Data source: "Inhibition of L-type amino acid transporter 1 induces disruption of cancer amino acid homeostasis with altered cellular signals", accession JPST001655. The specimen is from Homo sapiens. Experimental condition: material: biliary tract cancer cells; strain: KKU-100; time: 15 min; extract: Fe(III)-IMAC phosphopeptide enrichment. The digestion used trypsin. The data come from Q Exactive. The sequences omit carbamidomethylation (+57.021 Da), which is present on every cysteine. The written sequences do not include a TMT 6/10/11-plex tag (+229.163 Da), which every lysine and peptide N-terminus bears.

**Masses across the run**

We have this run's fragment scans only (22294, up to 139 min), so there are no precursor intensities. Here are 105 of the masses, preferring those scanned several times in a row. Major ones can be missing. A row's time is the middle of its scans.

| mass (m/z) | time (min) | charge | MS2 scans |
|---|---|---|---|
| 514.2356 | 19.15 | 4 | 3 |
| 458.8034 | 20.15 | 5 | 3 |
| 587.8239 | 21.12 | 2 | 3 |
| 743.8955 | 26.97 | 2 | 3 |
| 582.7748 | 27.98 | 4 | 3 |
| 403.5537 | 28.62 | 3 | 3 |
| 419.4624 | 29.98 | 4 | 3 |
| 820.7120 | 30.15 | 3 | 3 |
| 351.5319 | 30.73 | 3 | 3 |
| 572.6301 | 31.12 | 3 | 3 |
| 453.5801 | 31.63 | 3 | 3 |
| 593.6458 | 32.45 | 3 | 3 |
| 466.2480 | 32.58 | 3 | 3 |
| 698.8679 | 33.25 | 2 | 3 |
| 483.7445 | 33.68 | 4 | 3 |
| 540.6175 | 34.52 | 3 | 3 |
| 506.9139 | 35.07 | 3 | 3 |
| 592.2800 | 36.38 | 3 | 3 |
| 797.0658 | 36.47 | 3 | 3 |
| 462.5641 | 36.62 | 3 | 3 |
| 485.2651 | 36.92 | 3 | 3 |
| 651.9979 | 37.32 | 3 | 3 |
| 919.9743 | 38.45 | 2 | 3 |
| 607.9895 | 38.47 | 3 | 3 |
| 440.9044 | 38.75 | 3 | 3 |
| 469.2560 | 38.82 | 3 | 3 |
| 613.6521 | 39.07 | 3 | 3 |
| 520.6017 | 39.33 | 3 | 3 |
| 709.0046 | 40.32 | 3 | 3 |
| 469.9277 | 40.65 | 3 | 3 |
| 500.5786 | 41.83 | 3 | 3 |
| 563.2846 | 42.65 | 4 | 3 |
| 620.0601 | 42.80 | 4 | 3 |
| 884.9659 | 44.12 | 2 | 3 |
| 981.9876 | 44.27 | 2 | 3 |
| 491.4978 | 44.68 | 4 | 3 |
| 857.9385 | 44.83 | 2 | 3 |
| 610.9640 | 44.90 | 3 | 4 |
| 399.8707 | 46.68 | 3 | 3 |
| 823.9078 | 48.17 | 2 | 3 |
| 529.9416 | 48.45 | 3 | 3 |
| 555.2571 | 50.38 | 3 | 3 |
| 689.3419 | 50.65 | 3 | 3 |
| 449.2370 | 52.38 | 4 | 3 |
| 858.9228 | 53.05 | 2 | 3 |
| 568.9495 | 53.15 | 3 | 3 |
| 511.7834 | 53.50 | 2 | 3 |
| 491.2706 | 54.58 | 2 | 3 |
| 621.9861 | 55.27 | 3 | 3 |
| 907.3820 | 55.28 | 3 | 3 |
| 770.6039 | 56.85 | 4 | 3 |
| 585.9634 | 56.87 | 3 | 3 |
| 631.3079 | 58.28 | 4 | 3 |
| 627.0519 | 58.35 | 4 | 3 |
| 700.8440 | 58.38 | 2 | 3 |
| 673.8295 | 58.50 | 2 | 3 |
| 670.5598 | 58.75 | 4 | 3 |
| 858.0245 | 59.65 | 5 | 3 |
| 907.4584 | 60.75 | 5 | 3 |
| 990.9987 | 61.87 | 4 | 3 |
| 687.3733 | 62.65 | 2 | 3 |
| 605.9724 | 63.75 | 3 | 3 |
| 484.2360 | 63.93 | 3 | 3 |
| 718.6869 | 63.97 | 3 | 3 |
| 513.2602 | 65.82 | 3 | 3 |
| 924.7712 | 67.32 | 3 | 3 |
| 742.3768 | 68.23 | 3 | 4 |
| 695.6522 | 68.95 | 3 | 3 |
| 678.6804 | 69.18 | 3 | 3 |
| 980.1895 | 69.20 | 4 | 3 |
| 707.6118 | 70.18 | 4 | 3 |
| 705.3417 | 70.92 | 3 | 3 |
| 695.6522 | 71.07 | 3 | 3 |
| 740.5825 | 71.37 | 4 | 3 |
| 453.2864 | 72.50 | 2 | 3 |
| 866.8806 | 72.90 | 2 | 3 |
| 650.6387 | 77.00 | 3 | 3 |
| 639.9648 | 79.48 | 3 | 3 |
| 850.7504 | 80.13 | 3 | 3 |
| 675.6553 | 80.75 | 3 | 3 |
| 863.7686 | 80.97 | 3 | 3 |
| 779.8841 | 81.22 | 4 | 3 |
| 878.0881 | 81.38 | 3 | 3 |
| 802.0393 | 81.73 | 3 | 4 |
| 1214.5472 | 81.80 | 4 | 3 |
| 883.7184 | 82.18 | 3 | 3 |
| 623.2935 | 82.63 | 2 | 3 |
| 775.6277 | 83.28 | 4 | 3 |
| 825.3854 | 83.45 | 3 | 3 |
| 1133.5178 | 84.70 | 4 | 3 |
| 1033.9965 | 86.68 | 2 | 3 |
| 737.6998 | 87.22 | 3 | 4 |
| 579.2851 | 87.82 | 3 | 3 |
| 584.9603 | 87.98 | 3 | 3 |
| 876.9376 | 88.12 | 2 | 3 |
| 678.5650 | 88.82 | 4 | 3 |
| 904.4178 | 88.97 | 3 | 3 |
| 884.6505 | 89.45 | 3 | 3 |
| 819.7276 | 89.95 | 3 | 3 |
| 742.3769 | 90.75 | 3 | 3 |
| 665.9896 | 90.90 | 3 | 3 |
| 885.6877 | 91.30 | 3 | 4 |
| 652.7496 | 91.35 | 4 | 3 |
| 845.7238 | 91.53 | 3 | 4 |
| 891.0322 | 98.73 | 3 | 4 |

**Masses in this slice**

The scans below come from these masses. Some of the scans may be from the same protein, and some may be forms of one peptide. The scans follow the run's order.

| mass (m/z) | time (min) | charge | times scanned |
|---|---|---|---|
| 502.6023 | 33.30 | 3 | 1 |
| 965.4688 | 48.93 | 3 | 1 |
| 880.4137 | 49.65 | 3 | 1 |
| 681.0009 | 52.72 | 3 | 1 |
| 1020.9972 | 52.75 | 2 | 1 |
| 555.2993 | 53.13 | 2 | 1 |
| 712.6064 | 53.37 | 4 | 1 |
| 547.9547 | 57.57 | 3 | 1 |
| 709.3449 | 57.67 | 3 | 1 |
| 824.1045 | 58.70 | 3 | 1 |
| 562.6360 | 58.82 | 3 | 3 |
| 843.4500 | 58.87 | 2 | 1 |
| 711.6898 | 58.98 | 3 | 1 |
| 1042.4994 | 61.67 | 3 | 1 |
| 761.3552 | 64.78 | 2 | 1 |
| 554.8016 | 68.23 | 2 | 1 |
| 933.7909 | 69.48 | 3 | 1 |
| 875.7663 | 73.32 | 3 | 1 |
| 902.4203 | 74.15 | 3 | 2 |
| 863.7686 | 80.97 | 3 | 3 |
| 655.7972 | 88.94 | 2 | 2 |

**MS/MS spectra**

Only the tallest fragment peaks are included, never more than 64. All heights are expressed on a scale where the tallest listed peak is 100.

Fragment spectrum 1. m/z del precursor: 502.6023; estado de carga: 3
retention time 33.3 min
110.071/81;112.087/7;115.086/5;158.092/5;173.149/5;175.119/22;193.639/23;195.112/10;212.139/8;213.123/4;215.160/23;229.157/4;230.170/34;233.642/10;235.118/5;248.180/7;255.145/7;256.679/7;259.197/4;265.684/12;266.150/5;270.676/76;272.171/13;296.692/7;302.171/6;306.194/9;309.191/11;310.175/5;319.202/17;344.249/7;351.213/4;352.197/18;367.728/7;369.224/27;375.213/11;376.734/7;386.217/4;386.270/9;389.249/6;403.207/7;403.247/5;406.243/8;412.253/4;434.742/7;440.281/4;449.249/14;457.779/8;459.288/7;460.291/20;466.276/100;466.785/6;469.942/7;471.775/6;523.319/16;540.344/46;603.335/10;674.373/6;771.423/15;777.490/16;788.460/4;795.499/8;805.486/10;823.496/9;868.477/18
Peaks accounted for: {"110.07": "imm H", "112.09": "imm R-NH3", "158.09": "y1-NH3", "175.12": "y1", "193.64": "b1²⁺", "195.11": "internal-PP", "229.16": "b2²⁺", "230.17": "whole tag", "233.64": "y4²⁺", "235.12": "internal-HP", "255.15": "y2-NH3", "266.15": "internal-PPA", "270.68": "b3-H3PO4²⁺", "272.17": "y2", "302.17": "y5²⁺", "319.20": "b4-H3PO4²⁺", "351.21": "y3-H2O", "352.20": "y3-NH3", "367.73": "b5-H3PO4²⁺", "369.22": "y3", "386.22": "y7²⁺", "386.27": "b1", "403.21": "internal-PPAH", "403.25": "b6-H3PO4²⁺", "434.74": "y8²⁺", "440.28": "b2-NH3", "449.25": "y4-NH3", "466.28": "y4", "469.94": "p-H3PO4³⁺", "471.78": "b7-H3PO4²⁺", "540.34": "b3-H3PO4", "603.34": "y5", "674.37": "y6", "771.42": "y7", "805.49": "b6-H3PO4", "868.48": "y8"}
Possible peptides:
- RAT[+79.9663]PPAHPPPR, 99%
From: Alpha-tubulin N-acetyltransferase 1 (ATAT1, Q5SQI0)

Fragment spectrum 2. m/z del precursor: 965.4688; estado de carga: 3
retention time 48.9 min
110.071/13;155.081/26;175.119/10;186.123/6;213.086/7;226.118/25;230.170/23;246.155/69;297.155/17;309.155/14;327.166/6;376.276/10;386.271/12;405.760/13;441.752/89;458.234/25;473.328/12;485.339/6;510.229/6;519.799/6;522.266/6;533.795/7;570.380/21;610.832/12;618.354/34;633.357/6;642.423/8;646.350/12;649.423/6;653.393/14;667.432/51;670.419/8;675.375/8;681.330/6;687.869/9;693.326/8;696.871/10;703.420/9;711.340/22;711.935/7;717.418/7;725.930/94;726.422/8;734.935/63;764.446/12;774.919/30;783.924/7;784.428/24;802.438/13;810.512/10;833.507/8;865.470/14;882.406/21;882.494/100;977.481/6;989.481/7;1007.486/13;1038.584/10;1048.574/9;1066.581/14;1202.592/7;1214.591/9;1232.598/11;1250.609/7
Peaks accounted for: {"175.12": "y1", "226.12": "internal-GAP", "230.17": "whole tag", "246.16": "y2", "297.16": "internal-PAQ", "327.17": "internal-PGAT", "441.75": "b7²⁺", "458.23": "y4", "485.34": "b2", "522.27": "internal-PGAPAQ", "533.80": "b9²⁺", "610.83": "b11²⁺", "642.42": "a5", "646.35": "b12²⁺", "653.39": "b5-NH3", "670.42": "b5", "687.87": "b13-H2O²⁺", "696.87": "b13²⁺", "711.34": "y7-H3PO4", "865.47": "b7-NH3", "882.49": "b7", "1007.49": "y10-H3PO4", "1038.58": "a9", "1048.57": "b9-H2O", "1066.58": "b9", "1232.60": "y13-H3PO4"}
Possible peptides:
- VRGGAPDPSPGATATPGAPAQPSS[+79.9663]PDAR, 70%
- VRGGAPDPSPGATATPGAPAQPS[+79.9663]SPDAR, 15%
The fragments leave the site open.
From: Zinc finger and BTB domain-containing protein 7A (ZBTB7A, O95365)

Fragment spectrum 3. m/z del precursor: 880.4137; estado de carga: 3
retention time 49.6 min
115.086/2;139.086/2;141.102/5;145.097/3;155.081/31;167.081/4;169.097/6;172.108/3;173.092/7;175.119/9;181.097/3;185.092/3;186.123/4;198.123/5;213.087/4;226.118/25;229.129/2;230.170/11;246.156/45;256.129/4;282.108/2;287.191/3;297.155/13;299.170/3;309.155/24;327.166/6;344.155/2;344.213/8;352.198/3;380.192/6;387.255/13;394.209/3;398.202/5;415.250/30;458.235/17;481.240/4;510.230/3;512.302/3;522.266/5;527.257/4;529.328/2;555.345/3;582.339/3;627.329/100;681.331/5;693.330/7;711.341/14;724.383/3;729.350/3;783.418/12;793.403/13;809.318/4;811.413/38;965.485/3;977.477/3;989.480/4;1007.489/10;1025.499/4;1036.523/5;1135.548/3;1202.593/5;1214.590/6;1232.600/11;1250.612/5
Peaks accounted for: {"141.10": "internal-AP-CO", "145.10": "internal-AT-CO", "155.08": "internal-PG", "167.08": "internal-PS-H2O", "169.10": "internal-AP", "173.09": "internal-AT", "175.12": "y1", "181.10": "y3²⁺", "185.09": "internal-PS", "198.12": "internal-QP-CO", "213.09": "internal-PD", "226.12": "internal-QP", "229.13": "y2-NH3", "230.17": "whole tag", "246.16": "y2", "256.13": "internal-TPG", "287.19": "b1", "297.16": "internal-PAQ", "327.17": "internal-PGAT", "344.16": "y3-NH3", "344.21": "b2", "387.26": "a3", "394.21": "internal-PAQP", "398.20": "internal-PGATA", "415.25": "b3", "458.24": "y4", "481.24": "internal-PAQPS", "512.30": "b4", "522.27": "internal-PGAPAQ", "527.26": "y5-H3PO4", "627.33": "b5", "711.34": "y7-H3PO4", "724.38": "b6", "783.42": "a7", "793.40": "b7-H2O", "809.32": "y7", "811.41": "b7", "965.49": "b9", "1007.49": "y10-H3PO4", "1036.52": "b10", "1135.55": "y12-H3PO4", "1232.60": "y13-H3PO4"}
Possible peptides:
- GGAPDPSPGATATPGAPAQPSS[+79.9663]PDAR, 90%
- GGAPDPSPGATATPGAPAQPS[+79.9663]SPDAR, 5%
The fragments leave the site open.
From: Zinc finger and BTB domain-containing protein 7A (ZBTB7A, O95365)

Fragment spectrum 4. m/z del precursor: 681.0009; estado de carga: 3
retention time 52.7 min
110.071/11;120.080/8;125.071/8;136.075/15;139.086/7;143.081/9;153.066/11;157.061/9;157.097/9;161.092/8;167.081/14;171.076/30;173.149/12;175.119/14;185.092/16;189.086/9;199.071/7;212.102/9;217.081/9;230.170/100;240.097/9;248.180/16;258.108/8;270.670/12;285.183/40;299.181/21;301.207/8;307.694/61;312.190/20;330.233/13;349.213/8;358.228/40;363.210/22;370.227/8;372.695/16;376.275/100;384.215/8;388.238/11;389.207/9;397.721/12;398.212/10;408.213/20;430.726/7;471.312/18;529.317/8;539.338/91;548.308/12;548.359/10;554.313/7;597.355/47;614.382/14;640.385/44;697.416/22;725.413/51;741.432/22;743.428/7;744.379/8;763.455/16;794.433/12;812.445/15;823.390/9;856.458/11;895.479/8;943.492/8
Peaks accounted for: {"136.08": "imm Y", "161.09": "internal-ST-CO", "171.08": "internal-ST-H2O", "189.09": "internal-ST", "199.07": "internal-DT-H2O", "217.08": "internal-DT", "230.17": "whole tag", "330.23": "a1", "358.23": "b1", "376.28": "y1", "471.31": "b2", "539.34": "y2", "597.36": "b4-H3PO4", "640.39": "y3", "725.41": "b5-H3PO4", "741.43": "y4", "812.45": "b6-H3PO4", "823.39": "b5", "856.46": "y5", "943.49": "y6"}
Possible peptides:
- QLS[+79.9663]GQSTSSDTTYK, 99%
From: Transcription factor 20 (TCF20, Q9UGU0)

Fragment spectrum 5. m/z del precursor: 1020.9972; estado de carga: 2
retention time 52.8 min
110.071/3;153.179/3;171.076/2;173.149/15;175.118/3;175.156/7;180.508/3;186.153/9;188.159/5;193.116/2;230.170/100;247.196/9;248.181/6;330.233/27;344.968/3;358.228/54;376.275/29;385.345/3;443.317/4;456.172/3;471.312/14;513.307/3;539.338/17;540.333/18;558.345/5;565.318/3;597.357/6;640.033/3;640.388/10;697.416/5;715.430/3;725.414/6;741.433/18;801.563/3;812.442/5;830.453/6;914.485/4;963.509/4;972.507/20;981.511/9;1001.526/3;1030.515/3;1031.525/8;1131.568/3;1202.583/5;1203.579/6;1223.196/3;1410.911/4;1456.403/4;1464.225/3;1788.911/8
The same neutral mass as scan 4, at another charge and at about the same time. The peaks in common include that scan's b1, b2, y1, y2, y3 and y4.
Peaks accounted for: {"230.17": "whole tag", "330.23": "a1", "358.23": "b1", "376.28": "y1", "443.32": "a2", "471.31": "b2", "539.34": "y2", "540.33": "b3-H3PO4", "597.36": "b4-H3PO4", "640.39": "y3", "725.41": "b5-H3PO4", "741.43": "y4", "812.44": "b6-H3PO4", "1030.52": "y7", "1131.57": "y8", "1202.58": "b10-H3PO4", "1203.58": "b10-H3PO4 13C"}
Possible peptides:
- QLS[+79.9663]GQSTSSDTTYK, 65%
- QLSGQS[+79.9663]TSSDTTYK, 20%
- QLSGQST[+79.9663]SSDTTYK, 5%
The fragments leave the site open.
From: Transcription factor 20 (TCF20, Q9UGU0)

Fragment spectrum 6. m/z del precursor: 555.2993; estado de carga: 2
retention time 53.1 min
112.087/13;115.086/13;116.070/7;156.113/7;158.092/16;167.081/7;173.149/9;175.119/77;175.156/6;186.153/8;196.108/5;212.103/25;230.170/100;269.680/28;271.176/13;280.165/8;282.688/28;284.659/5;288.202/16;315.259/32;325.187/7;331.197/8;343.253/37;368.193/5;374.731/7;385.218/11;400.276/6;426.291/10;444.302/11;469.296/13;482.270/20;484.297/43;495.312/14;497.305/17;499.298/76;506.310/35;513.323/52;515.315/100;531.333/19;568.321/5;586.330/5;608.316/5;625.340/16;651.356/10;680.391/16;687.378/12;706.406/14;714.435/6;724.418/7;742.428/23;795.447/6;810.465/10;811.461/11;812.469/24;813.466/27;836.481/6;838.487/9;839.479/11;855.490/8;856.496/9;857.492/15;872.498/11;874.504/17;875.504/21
Peaks accounted for: {"112.09": "imm R-NH3", "158.09": "y1-NH3", "175.12": "y1", "230.17": "whole tag", "271.18": "y2-NH3", "288.20": "y2", "315.26": "a1", "325.19": "internal-PNI", "343.25": "b1", "385.22": "y3-NH3", "426.29": "b2-H2O", "444.30": "b2", "482.27": "y4-NH3", "499.30": "y4", "506.31": "p-H3PO4²⁺", "513.32": "b3-H3PO4", "568.32": "y5-H3PO4", "724.42": "b5-H3PO4"}
Possible peptides:
- ITS[+79.9663]PNIR, 95%
From: Transcription factor 20 (TCF20, Q9UGU0)

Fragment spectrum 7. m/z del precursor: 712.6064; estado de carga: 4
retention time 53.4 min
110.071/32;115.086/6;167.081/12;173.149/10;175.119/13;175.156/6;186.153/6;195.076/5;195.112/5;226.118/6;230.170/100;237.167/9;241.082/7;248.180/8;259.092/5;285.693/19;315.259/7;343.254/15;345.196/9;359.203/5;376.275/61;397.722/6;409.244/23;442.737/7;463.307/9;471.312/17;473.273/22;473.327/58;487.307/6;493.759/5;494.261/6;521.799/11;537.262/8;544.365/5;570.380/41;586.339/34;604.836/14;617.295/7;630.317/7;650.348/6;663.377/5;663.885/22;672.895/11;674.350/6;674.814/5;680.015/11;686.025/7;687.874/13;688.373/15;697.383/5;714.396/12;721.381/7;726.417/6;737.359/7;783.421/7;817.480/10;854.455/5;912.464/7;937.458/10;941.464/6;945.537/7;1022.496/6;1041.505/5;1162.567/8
Peaks accounted for: {"175.12": "y1", "230.17": "whole tag", "345.20": "b1", "409.24": "b3²⁺", "473.27": "b4²⁺", "521.80": "b5²⁺", "537.26": "y5", "604.84": "b7-H3PO4²⁺", "630.32": "y12²⁺", "650.35": "y6", "721.38": "y7", "737.36": "b9-NH3²⁺", "817.48": "b3", "937.46": "y9", "945.54": "b4", "1162.57": "y11"}
Possible peptides:
- DKDQPPS[+79.9663]PSPPPQSEALSSTSR picked at isotope +1, 90%
- DKDQPPSPS[+79.9663]PPPQSEALSSTSR picked at isotope +1, 10%
The fragments leave the site open.
From: Vacuolar fusion protein MON1 homolog B (MON1B, Q7L1V2)

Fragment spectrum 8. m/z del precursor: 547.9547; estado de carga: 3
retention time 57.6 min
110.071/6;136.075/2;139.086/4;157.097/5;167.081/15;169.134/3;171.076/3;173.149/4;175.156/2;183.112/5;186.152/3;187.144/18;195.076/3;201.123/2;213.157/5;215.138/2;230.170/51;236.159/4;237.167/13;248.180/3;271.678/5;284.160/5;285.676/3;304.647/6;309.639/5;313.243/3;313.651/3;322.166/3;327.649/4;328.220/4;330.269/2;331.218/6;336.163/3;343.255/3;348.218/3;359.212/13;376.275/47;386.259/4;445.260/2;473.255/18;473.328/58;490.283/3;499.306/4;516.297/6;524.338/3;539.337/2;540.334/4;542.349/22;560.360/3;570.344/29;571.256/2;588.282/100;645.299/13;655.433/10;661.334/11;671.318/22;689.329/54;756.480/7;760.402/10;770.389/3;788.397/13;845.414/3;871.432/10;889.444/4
Peaks accounted for: {"183.11": "internal-TV-H2O", "187.14": "internal-TI-CO", "201.12": "internal-TV", "215.14": "internal-TI", "230.17": "whole tag", "237.17": "y2²⁺", "271.68": "y3-H3PO4²⁺", "328.22": "y4-H3PO4²⁺", "331.22": "a1", "359.21": "b1", "376.28": "y1", "445.26": "a2", "473.26": "b2", "473.33": "y2", "542.35": "y3-H3PO4", "571.26": "b3-NH3", "588.28": "b3", "655.43": "y4-H3PO4", "661.33": "a4", "671.32": "b4-H2O", "689.33": "b4", "756.48": "y5-H3PO4", "760.40": "a5", "770.39": "b5-H2O", "788.40": "b5", "871.43": "b6-H2O", "889.44": "b6"}
Possible peptides:
- ENDTVTIS[+79.9663]PK, 99%
From: Transcription factor 20 (TCF20, Q9UGU0)

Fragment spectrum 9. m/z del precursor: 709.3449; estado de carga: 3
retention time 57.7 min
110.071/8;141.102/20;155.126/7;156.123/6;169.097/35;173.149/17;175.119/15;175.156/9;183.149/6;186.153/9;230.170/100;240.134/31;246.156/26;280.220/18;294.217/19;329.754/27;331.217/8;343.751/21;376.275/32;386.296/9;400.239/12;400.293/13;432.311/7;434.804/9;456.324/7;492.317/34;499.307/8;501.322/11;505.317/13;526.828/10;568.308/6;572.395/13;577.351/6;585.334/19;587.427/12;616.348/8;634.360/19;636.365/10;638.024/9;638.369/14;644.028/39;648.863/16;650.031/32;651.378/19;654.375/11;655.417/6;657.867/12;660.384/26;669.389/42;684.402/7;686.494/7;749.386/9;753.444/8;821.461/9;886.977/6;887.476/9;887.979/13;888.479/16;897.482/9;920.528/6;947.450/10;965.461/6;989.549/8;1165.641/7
Peaks accounted for: {"230.17": "whole tag", "294.22": "b1²⁺", "343.75": "b2²⁺", "376.28": "y1", "400.29": "b3²⁺", "434.80": "b4-H3PO4²⁺", "492.32": "b5-H3PO4²⁺", "505.32": "y2", "587.43": "b1", "616.35": "y3-H2O", "634.36": "y3", "686.49": "b2", "749.39": "y4", "947.45": "y6-H3PO4"}
Possible peptides:
- KVLS[+79.9663]DS[+79.9663]EDEEK, 99%
From: PH-interacting protein (PHIP, Q8WWQ0)

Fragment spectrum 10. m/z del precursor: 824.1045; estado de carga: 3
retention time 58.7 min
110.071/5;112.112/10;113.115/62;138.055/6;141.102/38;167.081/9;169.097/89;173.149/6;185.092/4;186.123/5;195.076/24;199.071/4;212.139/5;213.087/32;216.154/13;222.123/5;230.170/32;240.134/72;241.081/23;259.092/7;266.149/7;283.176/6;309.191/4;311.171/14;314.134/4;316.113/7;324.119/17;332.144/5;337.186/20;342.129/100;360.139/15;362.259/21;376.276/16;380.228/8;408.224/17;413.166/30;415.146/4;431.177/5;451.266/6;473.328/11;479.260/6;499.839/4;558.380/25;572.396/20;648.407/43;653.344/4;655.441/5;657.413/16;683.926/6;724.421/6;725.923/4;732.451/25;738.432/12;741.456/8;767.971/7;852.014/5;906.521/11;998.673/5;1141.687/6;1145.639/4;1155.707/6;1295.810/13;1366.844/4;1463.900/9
Peaks accounted for: {"230.17": "whole tag", "376.28": "y1", "473.33": "y2", "648.41": "y8²⁺", "683.93": "y9²⁺", "1295.81": "y8", "1366.84": "y9"}
Possible peptides:
- ADS[+79.9663]T[+79.9663]VQLAPSPPKSPK, 90%
From: Protein piccolo (PCLO, Q9Y6V0)

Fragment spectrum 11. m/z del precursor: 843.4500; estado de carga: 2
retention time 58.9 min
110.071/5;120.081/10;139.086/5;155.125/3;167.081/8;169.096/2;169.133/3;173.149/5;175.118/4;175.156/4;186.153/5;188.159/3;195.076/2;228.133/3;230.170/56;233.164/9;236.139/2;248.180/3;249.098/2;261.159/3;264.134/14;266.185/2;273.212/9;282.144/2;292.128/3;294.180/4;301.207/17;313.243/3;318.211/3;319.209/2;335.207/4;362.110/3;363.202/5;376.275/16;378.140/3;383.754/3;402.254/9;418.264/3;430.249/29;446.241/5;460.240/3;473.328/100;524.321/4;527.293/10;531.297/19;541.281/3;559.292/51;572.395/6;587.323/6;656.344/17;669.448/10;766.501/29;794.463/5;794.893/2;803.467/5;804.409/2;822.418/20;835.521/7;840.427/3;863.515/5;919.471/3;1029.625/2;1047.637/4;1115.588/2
Peaks accounted for: {"230.17": "whole tag", "273.21": "a1", "294.18": "internal-PPV", "301.21": "b1", "362.11": "internal-PPS[+79.9663]", "376.28": "y1", "383.75": "y5²⁺", "402.25": "a2", "418.26": "y6-H3PO4²⁺", "430.25": "b2", "473.33": "y2", "531.30": "a3", "541.28": "b3-H2O", "559.29": "b3", "572.40": "y3", "656.34": "b4", "669.45": "y4", "766.50": "y5", "794.46": "p-H3PO4²⁺", "822.42": "b6-H3PO4", "835.52": "y6-H3PO4", "919.47": "b7-H3PO4", "1029.63": "y8-H3PO4", "1115.59": "b9-H3PO4"}
Possible peptides:
- AEEPPS[+79.9663]PPVPK, 99%
From: DDB1- and CUL4-associated factor 5 (DCAF5, Q96JK2)

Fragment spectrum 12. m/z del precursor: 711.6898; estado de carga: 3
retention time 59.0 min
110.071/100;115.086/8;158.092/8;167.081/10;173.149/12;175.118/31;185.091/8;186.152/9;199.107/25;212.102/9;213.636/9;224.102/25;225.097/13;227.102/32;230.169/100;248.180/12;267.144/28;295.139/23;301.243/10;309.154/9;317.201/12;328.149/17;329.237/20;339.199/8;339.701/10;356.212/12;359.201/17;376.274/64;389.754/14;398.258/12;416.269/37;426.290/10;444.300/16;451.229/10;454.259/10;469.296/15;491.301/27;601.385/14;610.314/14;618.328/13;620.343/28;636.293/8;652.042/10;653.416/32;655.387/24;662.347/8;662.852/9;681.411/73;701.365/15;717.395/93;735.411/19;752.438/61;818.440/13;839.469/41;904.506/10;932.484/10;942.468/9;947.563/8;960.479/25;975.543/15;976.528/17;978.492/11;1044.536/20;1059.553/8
Peaks accounted for: {"110.07": "imm H", "158.09": "y1-NH3", "175.12": "y1", "230.17": "whole tag", "309.15": "internal-PPN", "356.21": "b2-H3PO4", "469.30": "b3-H3PO4", "636.29": "b4-H2O", "655.39": "y6", "735.41": "y7-NH3", "752.44": "y7", "839.47": "y8", "960.48": "b8-H3PO4", "976.53": "y9", "1059.55": "b9-H3PO4"}
Possible peptides:
- GS[+79.9663]ISSTSEVHSPPNVGLR, 98%
From: PH-interacting protein (PHIP, Q8WWQ0)

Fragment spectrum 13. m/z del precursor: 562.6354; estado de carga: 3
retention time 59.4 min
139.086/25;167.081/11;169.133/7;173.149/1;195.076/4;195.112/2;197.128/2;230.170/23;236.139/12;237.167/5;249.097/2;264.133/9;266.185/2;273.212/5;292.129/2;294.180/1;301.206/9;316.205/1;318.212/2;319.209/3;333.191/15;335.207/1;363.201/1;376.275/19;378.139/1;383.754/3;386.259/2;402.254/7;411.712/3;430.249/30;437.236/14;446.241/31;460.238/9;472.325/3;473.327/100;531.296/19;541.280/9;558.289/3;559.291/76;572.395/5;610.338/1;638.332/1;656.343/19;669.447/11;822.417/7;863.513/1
Same neutral mass as scan 11, in a different charge state and at about the same time. Shared peaks include scan 11's b2, b3, b4, y1, y2, y3, y4 and y5²⁺.
Peaks accounted for: {"169.13": "internal-PV-CO", "195.11": "internal-PP", "197.13": "internal-PV", "230.17": "whole tag", "237.17": "y2²⁺", "273.21": "a1", "294.18": "internal-PPV", "301.21": "b1", "376.28": "y1", "383.75": "y5²⁺", "402.25": "a2", "430.25": "b2", "473.33": "y2", "531.30": "a3", "541.28": "b3-H2O", "559.29": "b3", "572.40": "y3", "638.33": "b4-H2O", "656.34": "b4", "669.45": "y4", "822.42": "b6-H3PO4"}
Possible peptides:
- AEEPPS[+79.9663]PPVPK, 99%
From: DDB1- and CUL4-associated factor 5 (DCAF5, Q96JK2)

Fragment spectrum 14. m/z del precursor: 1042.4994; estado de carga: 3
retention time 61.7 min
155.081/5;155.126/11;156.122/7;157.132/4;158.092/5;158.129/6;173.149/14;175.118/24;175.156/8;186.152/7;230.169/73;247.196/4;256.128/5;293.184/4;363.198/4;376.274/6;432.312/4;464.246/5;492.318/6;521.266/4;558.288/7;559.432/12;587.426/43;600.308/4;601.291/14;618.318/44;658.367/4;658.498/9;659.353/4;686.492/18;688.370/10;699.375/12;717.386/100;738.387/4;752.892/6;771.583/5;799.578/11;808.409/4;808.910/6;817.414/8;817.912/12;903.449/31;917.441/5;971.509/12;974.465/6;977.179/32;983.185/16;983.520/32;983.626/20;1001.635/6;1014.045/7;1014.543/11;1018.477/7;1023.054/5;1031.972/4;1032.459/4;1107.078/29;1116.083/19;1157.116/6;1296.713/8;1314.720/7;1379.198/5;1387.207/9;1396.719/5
Peaks accounted for: {"155.08": "internal-PG", "158.09": "y1-NH3", "175.12": "y1", "230.17": "whole tag", "256.13": "internal-PGT", "363.20": "y3", "464.25": "y4", "492.32": "b5-H3PO4²⁺", "521.27": "y5", "559.43": "a1", "587.43": "b1", "600.31": "y6-H2O", "601.29": "y6-NH3", "618.32": "y6", "658.50": "a2", "659.35": "internal-KDAD", "686.49": "b2", "688.37": "y11²⁺", "699.38": "y7-H2O", "717.39": "y7", "752.89": "y12²⁺", "771.58": "a3", "799.58": "b3", "808.41": "y13-H2O²⁺", "808.91": "y13-H2O²⁺ 13C", "817.41": "y13²⁺", "817.91": "y13²⁺ 13C", "903.45": "y9", "983.63": "b5-H3PO4", "1018.48": "y10"}
Possible peptides:
- KVLS[+79.9663]DS[+79.9663]EDEEKDADVPGTSTR, 99%
From: PH-interacting protein (PHIP, Q8WWQ0)

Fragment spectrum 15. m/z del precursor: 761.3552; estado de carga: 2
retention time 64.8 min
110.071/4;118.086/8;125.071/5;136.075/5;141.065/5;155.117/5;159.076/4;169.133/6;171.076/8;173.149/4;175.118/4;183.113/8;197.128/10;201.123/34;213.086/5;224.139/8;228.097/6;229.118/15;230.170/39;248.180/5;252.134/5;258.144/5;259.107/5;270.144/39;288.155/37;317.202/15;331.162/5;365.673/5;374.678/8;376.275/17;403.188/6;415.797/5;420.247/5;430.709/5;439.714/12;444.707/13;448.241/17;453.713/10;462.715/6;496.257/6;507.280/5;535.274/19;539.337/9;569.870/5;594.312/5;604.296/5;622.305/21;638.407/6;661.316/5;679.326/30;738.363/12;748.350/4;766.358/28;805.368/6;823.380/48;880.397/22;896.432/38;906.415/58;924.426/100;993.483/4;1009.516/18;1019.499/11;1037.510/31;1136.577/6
Peaks accounted for: {"118.09": "y1", "141.07": "internal-GT-H2O", "159.08": "internal-GT", "201.12": "y2-H3PO4", "230.17": "whole tag", "288.16": "y3-H3PO4", "317.20": "b1", "420.25": "a2", "448.24": "b2", "507.28": "a3", "535.27": "b3", "594.31": "a4", "604.30": "b4-H2O", "622.31": "b4", "661.32": "b5-H2O", "679.33": "b5", "738.36": "a6", "748.35": "b6-H2O", "766.36": "b6", "805.37": "b7-H2O", "823.38": "b7", "896.43": "a8", "906.42": "b8-H2O", "924.43": "b8", "1009.52": "a9", "1019.50": "b9-H2O", "1037.51": "b9", "1136.58": "b10"}
Possible peptides:
- SMSSGSGTLVST[+79.9663]V, 75%
- SMSSGSGTLVS[+79.9663]TV, 25%
The fragments leave the site open.
From: Isoform 4 of BAR/IMD domain-containing adapter protein 2 (BAIAP2, Q9UQB8-4) (or a close relative)

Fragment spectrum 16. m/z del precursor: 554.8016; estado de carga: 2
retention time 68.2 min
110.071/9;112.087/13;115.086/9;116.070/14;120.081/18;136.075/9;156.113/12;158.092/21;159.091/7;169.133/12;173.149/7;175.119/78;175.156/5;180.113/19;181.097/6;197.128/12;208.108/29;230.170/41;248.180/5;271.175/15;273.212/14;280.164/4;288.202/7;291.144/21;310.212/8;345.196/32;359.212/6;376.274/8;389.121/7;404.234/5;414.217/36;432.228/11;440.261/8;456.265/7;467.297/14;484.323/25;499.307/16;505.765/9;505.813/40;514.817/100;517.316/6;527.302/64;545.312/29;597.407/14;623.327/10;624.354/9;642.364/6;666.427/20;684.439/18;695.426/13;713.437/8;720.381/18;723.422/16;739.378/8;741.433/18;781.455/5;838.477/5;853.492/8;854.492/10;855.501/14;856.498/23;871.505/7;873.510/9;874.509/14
Peaks accounted for: {"112.09": "imm R-NH3", "158.09": "y1-NH3", "175.12": "y1", "230.17": "whole tag", "271.18": "y2-NH3", "288.20": "y2", "310.21": "internal-LPV", "345.20": "b1", "414.22": "b2-H3PO4", "467.30": "y4-NH3", "484.32": "y4", "505.81": "p-H3PO4²⁺", "527.30": "b3-H3PO4", "597.41": "y5", "624.35": "b4-H3PO4", "666.43": "y6-H3PO4", "723.42": "b5-H3PO4"}
Possible peptides:
- DS[+79.9663]LPVLR, 99%
From: Isoform 5 of Mitochondrial fission factor (MFF, Q9GZY8-5)

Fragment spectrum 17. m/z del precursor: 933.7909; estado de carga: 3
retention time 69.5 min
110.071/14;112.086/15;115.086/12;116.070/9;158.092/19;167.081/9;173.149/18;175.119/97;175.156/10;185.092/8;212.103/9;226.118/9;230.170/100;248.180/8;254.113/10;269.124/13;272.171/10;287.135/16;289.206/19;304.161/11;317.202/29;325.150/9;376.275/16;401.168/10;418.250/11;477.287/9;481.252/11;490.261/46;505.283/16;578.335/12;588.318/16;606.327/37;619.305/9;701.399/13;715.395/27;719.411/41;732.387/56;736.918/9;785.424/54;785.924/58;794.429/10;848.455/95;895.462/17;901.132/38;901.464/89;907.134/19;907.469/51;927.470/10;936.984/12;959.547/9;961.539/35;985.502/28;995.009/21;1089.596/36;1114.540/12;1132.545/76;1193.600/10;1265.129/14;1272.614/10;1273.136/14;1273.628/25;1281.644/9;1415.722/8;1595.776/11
Peaks accounted for: {"112.09": "imm R-NH3", "158.09": "y1-NH3", "167.08": "internal-PS-H2O", "175.12": "y1", "185.09": "internal-PS", "226.12": "internal-QP", "230.17": "whole tag", "287.14": "y2-NH3", "289.21": "a1", "304.16": "y2", "317.20": "b1", "401.17": "internal-PTSD", "418.25": "b2", "477.29": "a3", "490.26": "y4", "505.28": "b3", "578.34": "a4", "588.32": "b4-H2O", "606.33": "b4", "619.31": "y5", "701.40": "b5-H2O", "715.40": "b11²⁺", "719.41": "b5", "732.39": "y6", "785.42": "b13-H3PO4²⁺", "785.92": "b13-H3PO4²⁺ 13C", "848.46": "b6", "901.13": "p-H3PO4³⁺", "901.46": "p-H3PO4³⁺ 13C", "927.47": "y17-H3PO4²⁺", "961.54": "b7", "985.50": "b17-H3PO4²⁺", "1089.60": "b8", "1114.54": "y10-H2O", "1132.55": "y10", "1272.61": "y12-H3PO4"}
Possible peptides:
- STSTLEIQPSRAS[+79.9663]PTSDIESVER, 99%
From: DDB1- and CUL4-associated factor 5 (DCAF5, Q96JK2)

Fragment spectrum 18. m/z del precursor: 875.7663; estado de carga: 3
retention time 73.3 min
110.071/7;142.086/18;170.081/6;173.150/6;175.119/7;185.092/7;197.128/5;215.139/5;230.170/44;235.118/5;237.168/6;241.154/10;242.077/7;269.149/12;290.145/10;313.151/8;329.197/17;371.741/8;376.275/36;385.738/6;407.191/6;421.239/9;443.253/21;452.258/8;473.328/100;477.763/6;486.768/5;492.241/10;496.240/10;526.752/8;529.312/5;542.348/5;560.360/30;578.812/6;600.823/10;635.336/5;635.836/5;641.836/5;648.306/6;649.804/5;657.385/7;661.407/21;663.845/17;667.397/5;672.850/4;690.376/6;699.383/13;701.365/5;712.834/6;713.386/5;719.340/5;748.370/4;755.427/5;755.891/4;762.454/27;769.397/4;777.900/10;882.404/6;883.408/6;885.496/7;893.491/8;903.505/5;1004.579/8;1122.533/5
Peaks accounted for: {"185.09": "internal-SP", "197.13": "internal-LT-H2O", "215.14": "internal-LT", "230.17": "whole tag", "237.17": "y2²⁺", "329.20": "b4-H3PO4²⁺", "376.28": "y1", "385.74": "b5-H3PO4²⁺", "443.25": "b6-H3PO4²⁺", "473.33": "y2", "486.77": "b7-H3PO4²⁺", "492.24": "b6²⁺", "526.75": "b7-H2O²⁺", "542.35": "y3-H2O", "560.36": "y3", "600.82": "b9-H3PO4²⁺", "657.39": "b4-H3PO4", "661.41": "y4", "712.83": "b11-H3PO4²⁺", "762.45": "y5", "885.50": "b6-H3PO4", "1004.58": "y7"}
Possible peptides:
- TRTS[+79.9663]IDSIDS[+79.9663]GVELTTSPK, 50%
- T[+79.9663]RTSIDSIDS[+79.9663]GVELTTSPK, 30%
- TRT[+79.9663]SIDSIDS[+79.9663]GVELTTSPK, 15%
The fragments leave the site open.
From: Monocarboxylate transporter 7 (SLC16A6, O15403)

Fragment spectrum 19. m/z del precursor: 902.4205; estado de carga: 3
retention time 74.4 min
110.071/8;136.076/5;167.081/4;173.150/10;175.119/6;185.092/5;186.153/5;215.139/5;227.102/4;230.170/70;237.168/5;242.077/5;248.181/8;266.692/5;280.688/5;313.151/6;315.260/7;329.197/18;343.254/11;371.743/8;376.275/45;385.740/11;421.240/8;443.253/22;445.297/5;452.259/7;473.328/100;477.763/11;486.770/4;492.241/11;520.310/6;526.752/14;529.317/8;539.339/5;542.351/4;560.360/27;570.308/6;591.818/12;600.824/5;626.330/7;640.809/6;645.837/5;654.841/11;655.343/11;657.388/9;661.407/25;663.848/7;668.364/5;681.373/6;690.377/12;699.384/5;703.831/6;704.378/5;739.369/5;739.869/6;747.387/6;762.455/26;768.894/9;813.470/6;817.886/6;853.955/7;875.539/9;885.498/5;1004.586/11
Peaks accounted for: {"167.08": "internal-SP-H2O", "185.09": "internal-SP", "215.14": "internal-LT", "230.17": "whole tag", "237.17": "y2²⁺", "329.20": "b4-H3PO4²⁺", "376.28": "y1", "385.74": "b5-H3PO4²⁺", "443.25": "b6-H3PO4²⁺", "473.33": "y2", "492.24": "b6²⁺", "526.75": "b7-H3PO4²⁺", "542.35": "y3-H2O", "560.36": "y3", "640.81": "b9-H3PO4²⁺", "657.39": "b4-H3PO4", "661.41": "y4", "762.46": "y5", "875.54": "y6", "885.50": "b6-H3PO4", "1004.59": "y7"}
Possible peptides:
- TRTS[+79.9663]IDS[+79.9663]IDS[+79.9663]GVELTTSPK, 50%
- T[+79.9663]RTSIDS[+79.9663]IDS[+79.9663]GVELTTSPK, 30%
- TRT[+79.9663]SIDS[+79.9663]IDS[+79.9663]GVELTTSPK, 15%
The fragments leave the site open.
From: Monocarboxylate transporter 7 (SLC16A6, O15403)

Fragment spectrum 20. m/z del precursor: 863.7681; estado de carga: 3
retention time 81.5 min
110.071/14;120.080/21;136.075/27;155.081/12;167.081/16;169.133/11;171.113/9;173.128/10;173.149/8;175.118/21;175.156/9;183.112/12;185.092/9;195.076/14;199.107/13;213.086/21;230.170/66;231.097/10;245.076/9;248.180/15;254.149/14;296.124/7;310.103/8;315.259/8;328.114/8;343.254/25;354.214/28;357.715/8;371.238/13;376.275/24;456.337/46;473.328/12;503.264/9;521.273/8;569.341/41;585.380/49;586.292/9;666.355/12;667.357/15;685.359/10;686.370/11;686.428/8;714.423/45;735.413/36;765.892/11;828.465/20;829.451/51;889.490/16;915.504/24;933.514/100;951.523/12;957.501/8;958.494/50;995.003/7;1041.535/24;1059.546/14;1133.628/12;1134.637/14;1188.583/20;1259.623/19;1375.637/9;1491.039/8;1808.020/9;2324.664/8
Peaks accounted for: none made
Possible peptides: no peptide assigned

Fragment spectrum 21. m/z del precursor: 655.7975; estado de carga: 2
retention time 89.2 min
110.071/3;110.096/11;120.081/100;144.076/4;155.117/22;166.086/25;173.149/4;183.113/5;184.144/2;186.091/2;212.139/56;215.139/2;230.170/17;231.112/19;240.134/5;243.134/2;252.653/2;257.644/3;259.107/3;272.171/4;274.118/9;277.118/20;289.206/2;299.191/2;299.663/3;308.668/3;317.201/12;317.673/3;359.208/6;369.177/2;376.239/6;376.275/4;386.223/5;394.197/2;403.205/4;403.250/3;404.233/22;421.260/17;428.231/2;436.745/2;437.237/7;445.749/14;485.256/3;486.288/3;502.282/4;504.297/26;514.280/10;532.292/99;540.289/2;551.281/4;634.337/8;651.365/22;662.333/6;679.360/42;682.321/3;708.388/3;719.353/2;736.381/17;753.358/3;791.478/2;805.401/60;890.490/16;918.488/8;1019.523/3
Peaks accounted for: {"120.08": "imm F", "166.09": "y1", "215.14": "internal-LE-CO", "230.17": "whole tag", "243.13": "internal-LE", "277.12": "y2-H2O", "289.21": "a1", "317.20": "b1", "376.24": "a2", "386.22": "b2-H2O", "404.23": "b2", "504.30": "a3", "514.28": "b3-H2O", "532.29": "b3", "651.37": "a4", "662.33": "b4-NH3", "679.36": "b4", "708.39": "a5", "719.35": "b5-NH3", "736.38": "b5", "805.40": "b6-H3PO4", "918.49": "b7-H3PO4"}
Possible peptides:
- SSQFGS[+79.9663]LEF, 99%
From: Anaphase-promoting complex subunit CDC26 (CDC26, Q8NHZ8)

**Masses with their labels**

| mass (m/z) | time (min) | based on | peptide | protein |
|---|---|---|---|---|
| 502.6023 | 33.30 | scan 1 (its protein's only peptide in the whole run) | RAT[+79.9663]PPAHPPPR | ATAT1 (rests on one peptide) |
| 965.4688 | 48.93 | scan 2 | VRGGAPDPSPGATATPGAPAQPSS[+79.9663]PDAR (site uncertain) | ZBTB7A |
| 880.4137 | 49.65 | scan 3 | GGAPDPSPGATATPGAPAQPSS[+79.9663]PDAR (site uncertain) | ZBTB7A |
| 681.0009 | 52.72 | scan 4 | QLS[+79.9663]GQSTSSDTTYK | TCF20 |
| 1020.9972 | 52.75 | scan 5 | QLS[+79.9663]GQSTSSDTTYK (site uncertain) | TCF20 |
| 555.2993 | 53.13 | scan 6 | ITS[+79.9663]PNIR | TCF20 |
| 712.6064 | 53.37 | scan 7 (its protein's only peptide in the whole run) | DKDQPPS[+79.9663]PSPPPQSEALSSTSR picked at isotope +1 (site uncertain) | MON1B (rests on one peptide) |
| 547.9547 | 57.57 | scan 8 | ENDTVTIS[+79.9663]PK | TCF20 |
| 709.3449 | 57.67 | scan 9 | KVLS[+79.9663]DS[+79.9663]EDEEK | PHIP |
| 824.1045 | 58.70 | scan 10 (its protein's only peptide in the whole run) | ADS[+79.9663]T[+79.9663]VQLAPSPPKSPK | PCLO (rests on one peptide) |
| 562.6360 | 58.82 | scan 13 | AEEPPS[+79.9663]PPVPK | DCAF5 |
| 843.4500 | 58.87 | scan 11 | AEEPPS[+79.9663]PPVPK | DCAF5 |
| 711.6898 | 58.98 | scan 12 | GS[+79.9663]ISSTSEVHSPPNVGLR | PHIP |
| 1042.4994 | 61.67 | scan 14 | KVLS[+79.9663]DS[+79.9663]EDEEKDADVPGTSTR | PHIP |
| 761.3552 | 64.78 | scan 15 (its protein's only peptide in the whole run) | SMSSGSGTLVST[+79.9663]V (site uncertain) | BAIAP2 (or a close relative) (rests on one peptide) |
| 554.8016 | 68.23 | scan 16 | DS[+79.9663]LPVLR | MFF |
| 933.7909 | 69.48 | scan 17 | STSTLEIQPSRAS[+79.9663]PTSDIESVER | DCAF5 |
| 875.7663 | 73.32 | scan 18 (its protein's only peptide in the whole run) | TRTS[+79.9663]IDSIDS[+79.9663]GVELTTSPK (site uncertain) | SLC16A6 (rests on one peptide) |
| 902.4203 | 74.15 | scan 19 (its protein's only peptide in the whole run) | TRTS[+79.9663]IDS[+79.9663]IDS[+79.9663]GVELTTSPK (site uncertain) | SLC16A6 (rests on one peptide) |
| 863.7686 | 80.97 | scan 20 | not assigned | - |
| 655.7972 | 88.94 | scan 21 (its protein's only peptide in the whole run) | SSQFGS[+79.9663]LEF | CDC26 (rests on one peptide) |

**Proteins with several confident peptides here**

- Scans 2 and 3: 2 peptides of Zinc finger and BTB domain-containing protein 7A (ZBTB7A, O95365). These scans cover residues 503-530 of its 584 residues.
- Scans 4, 5, 6 and 8: 3 peptides of Transcription factor 20 (TCF20, Q9UGU0). These scans cover residues 536-549, 1359-1365 and 1515-1524 of its 1960 residues.
- Scans 9, 12 and 14: 3 peptides of PH-interacting protein (PHIP, Q8WWQ0). These scans cover residues 673-690 and 1278-1298 of its 1821 residues.
- Scans 11, 13 and 17: 2 peptides of DDB1- and CUL4-associated factor 5 (DCAF5, Q96JK2). These scans cover residues 636-658 and 789-799 of its 942 residues.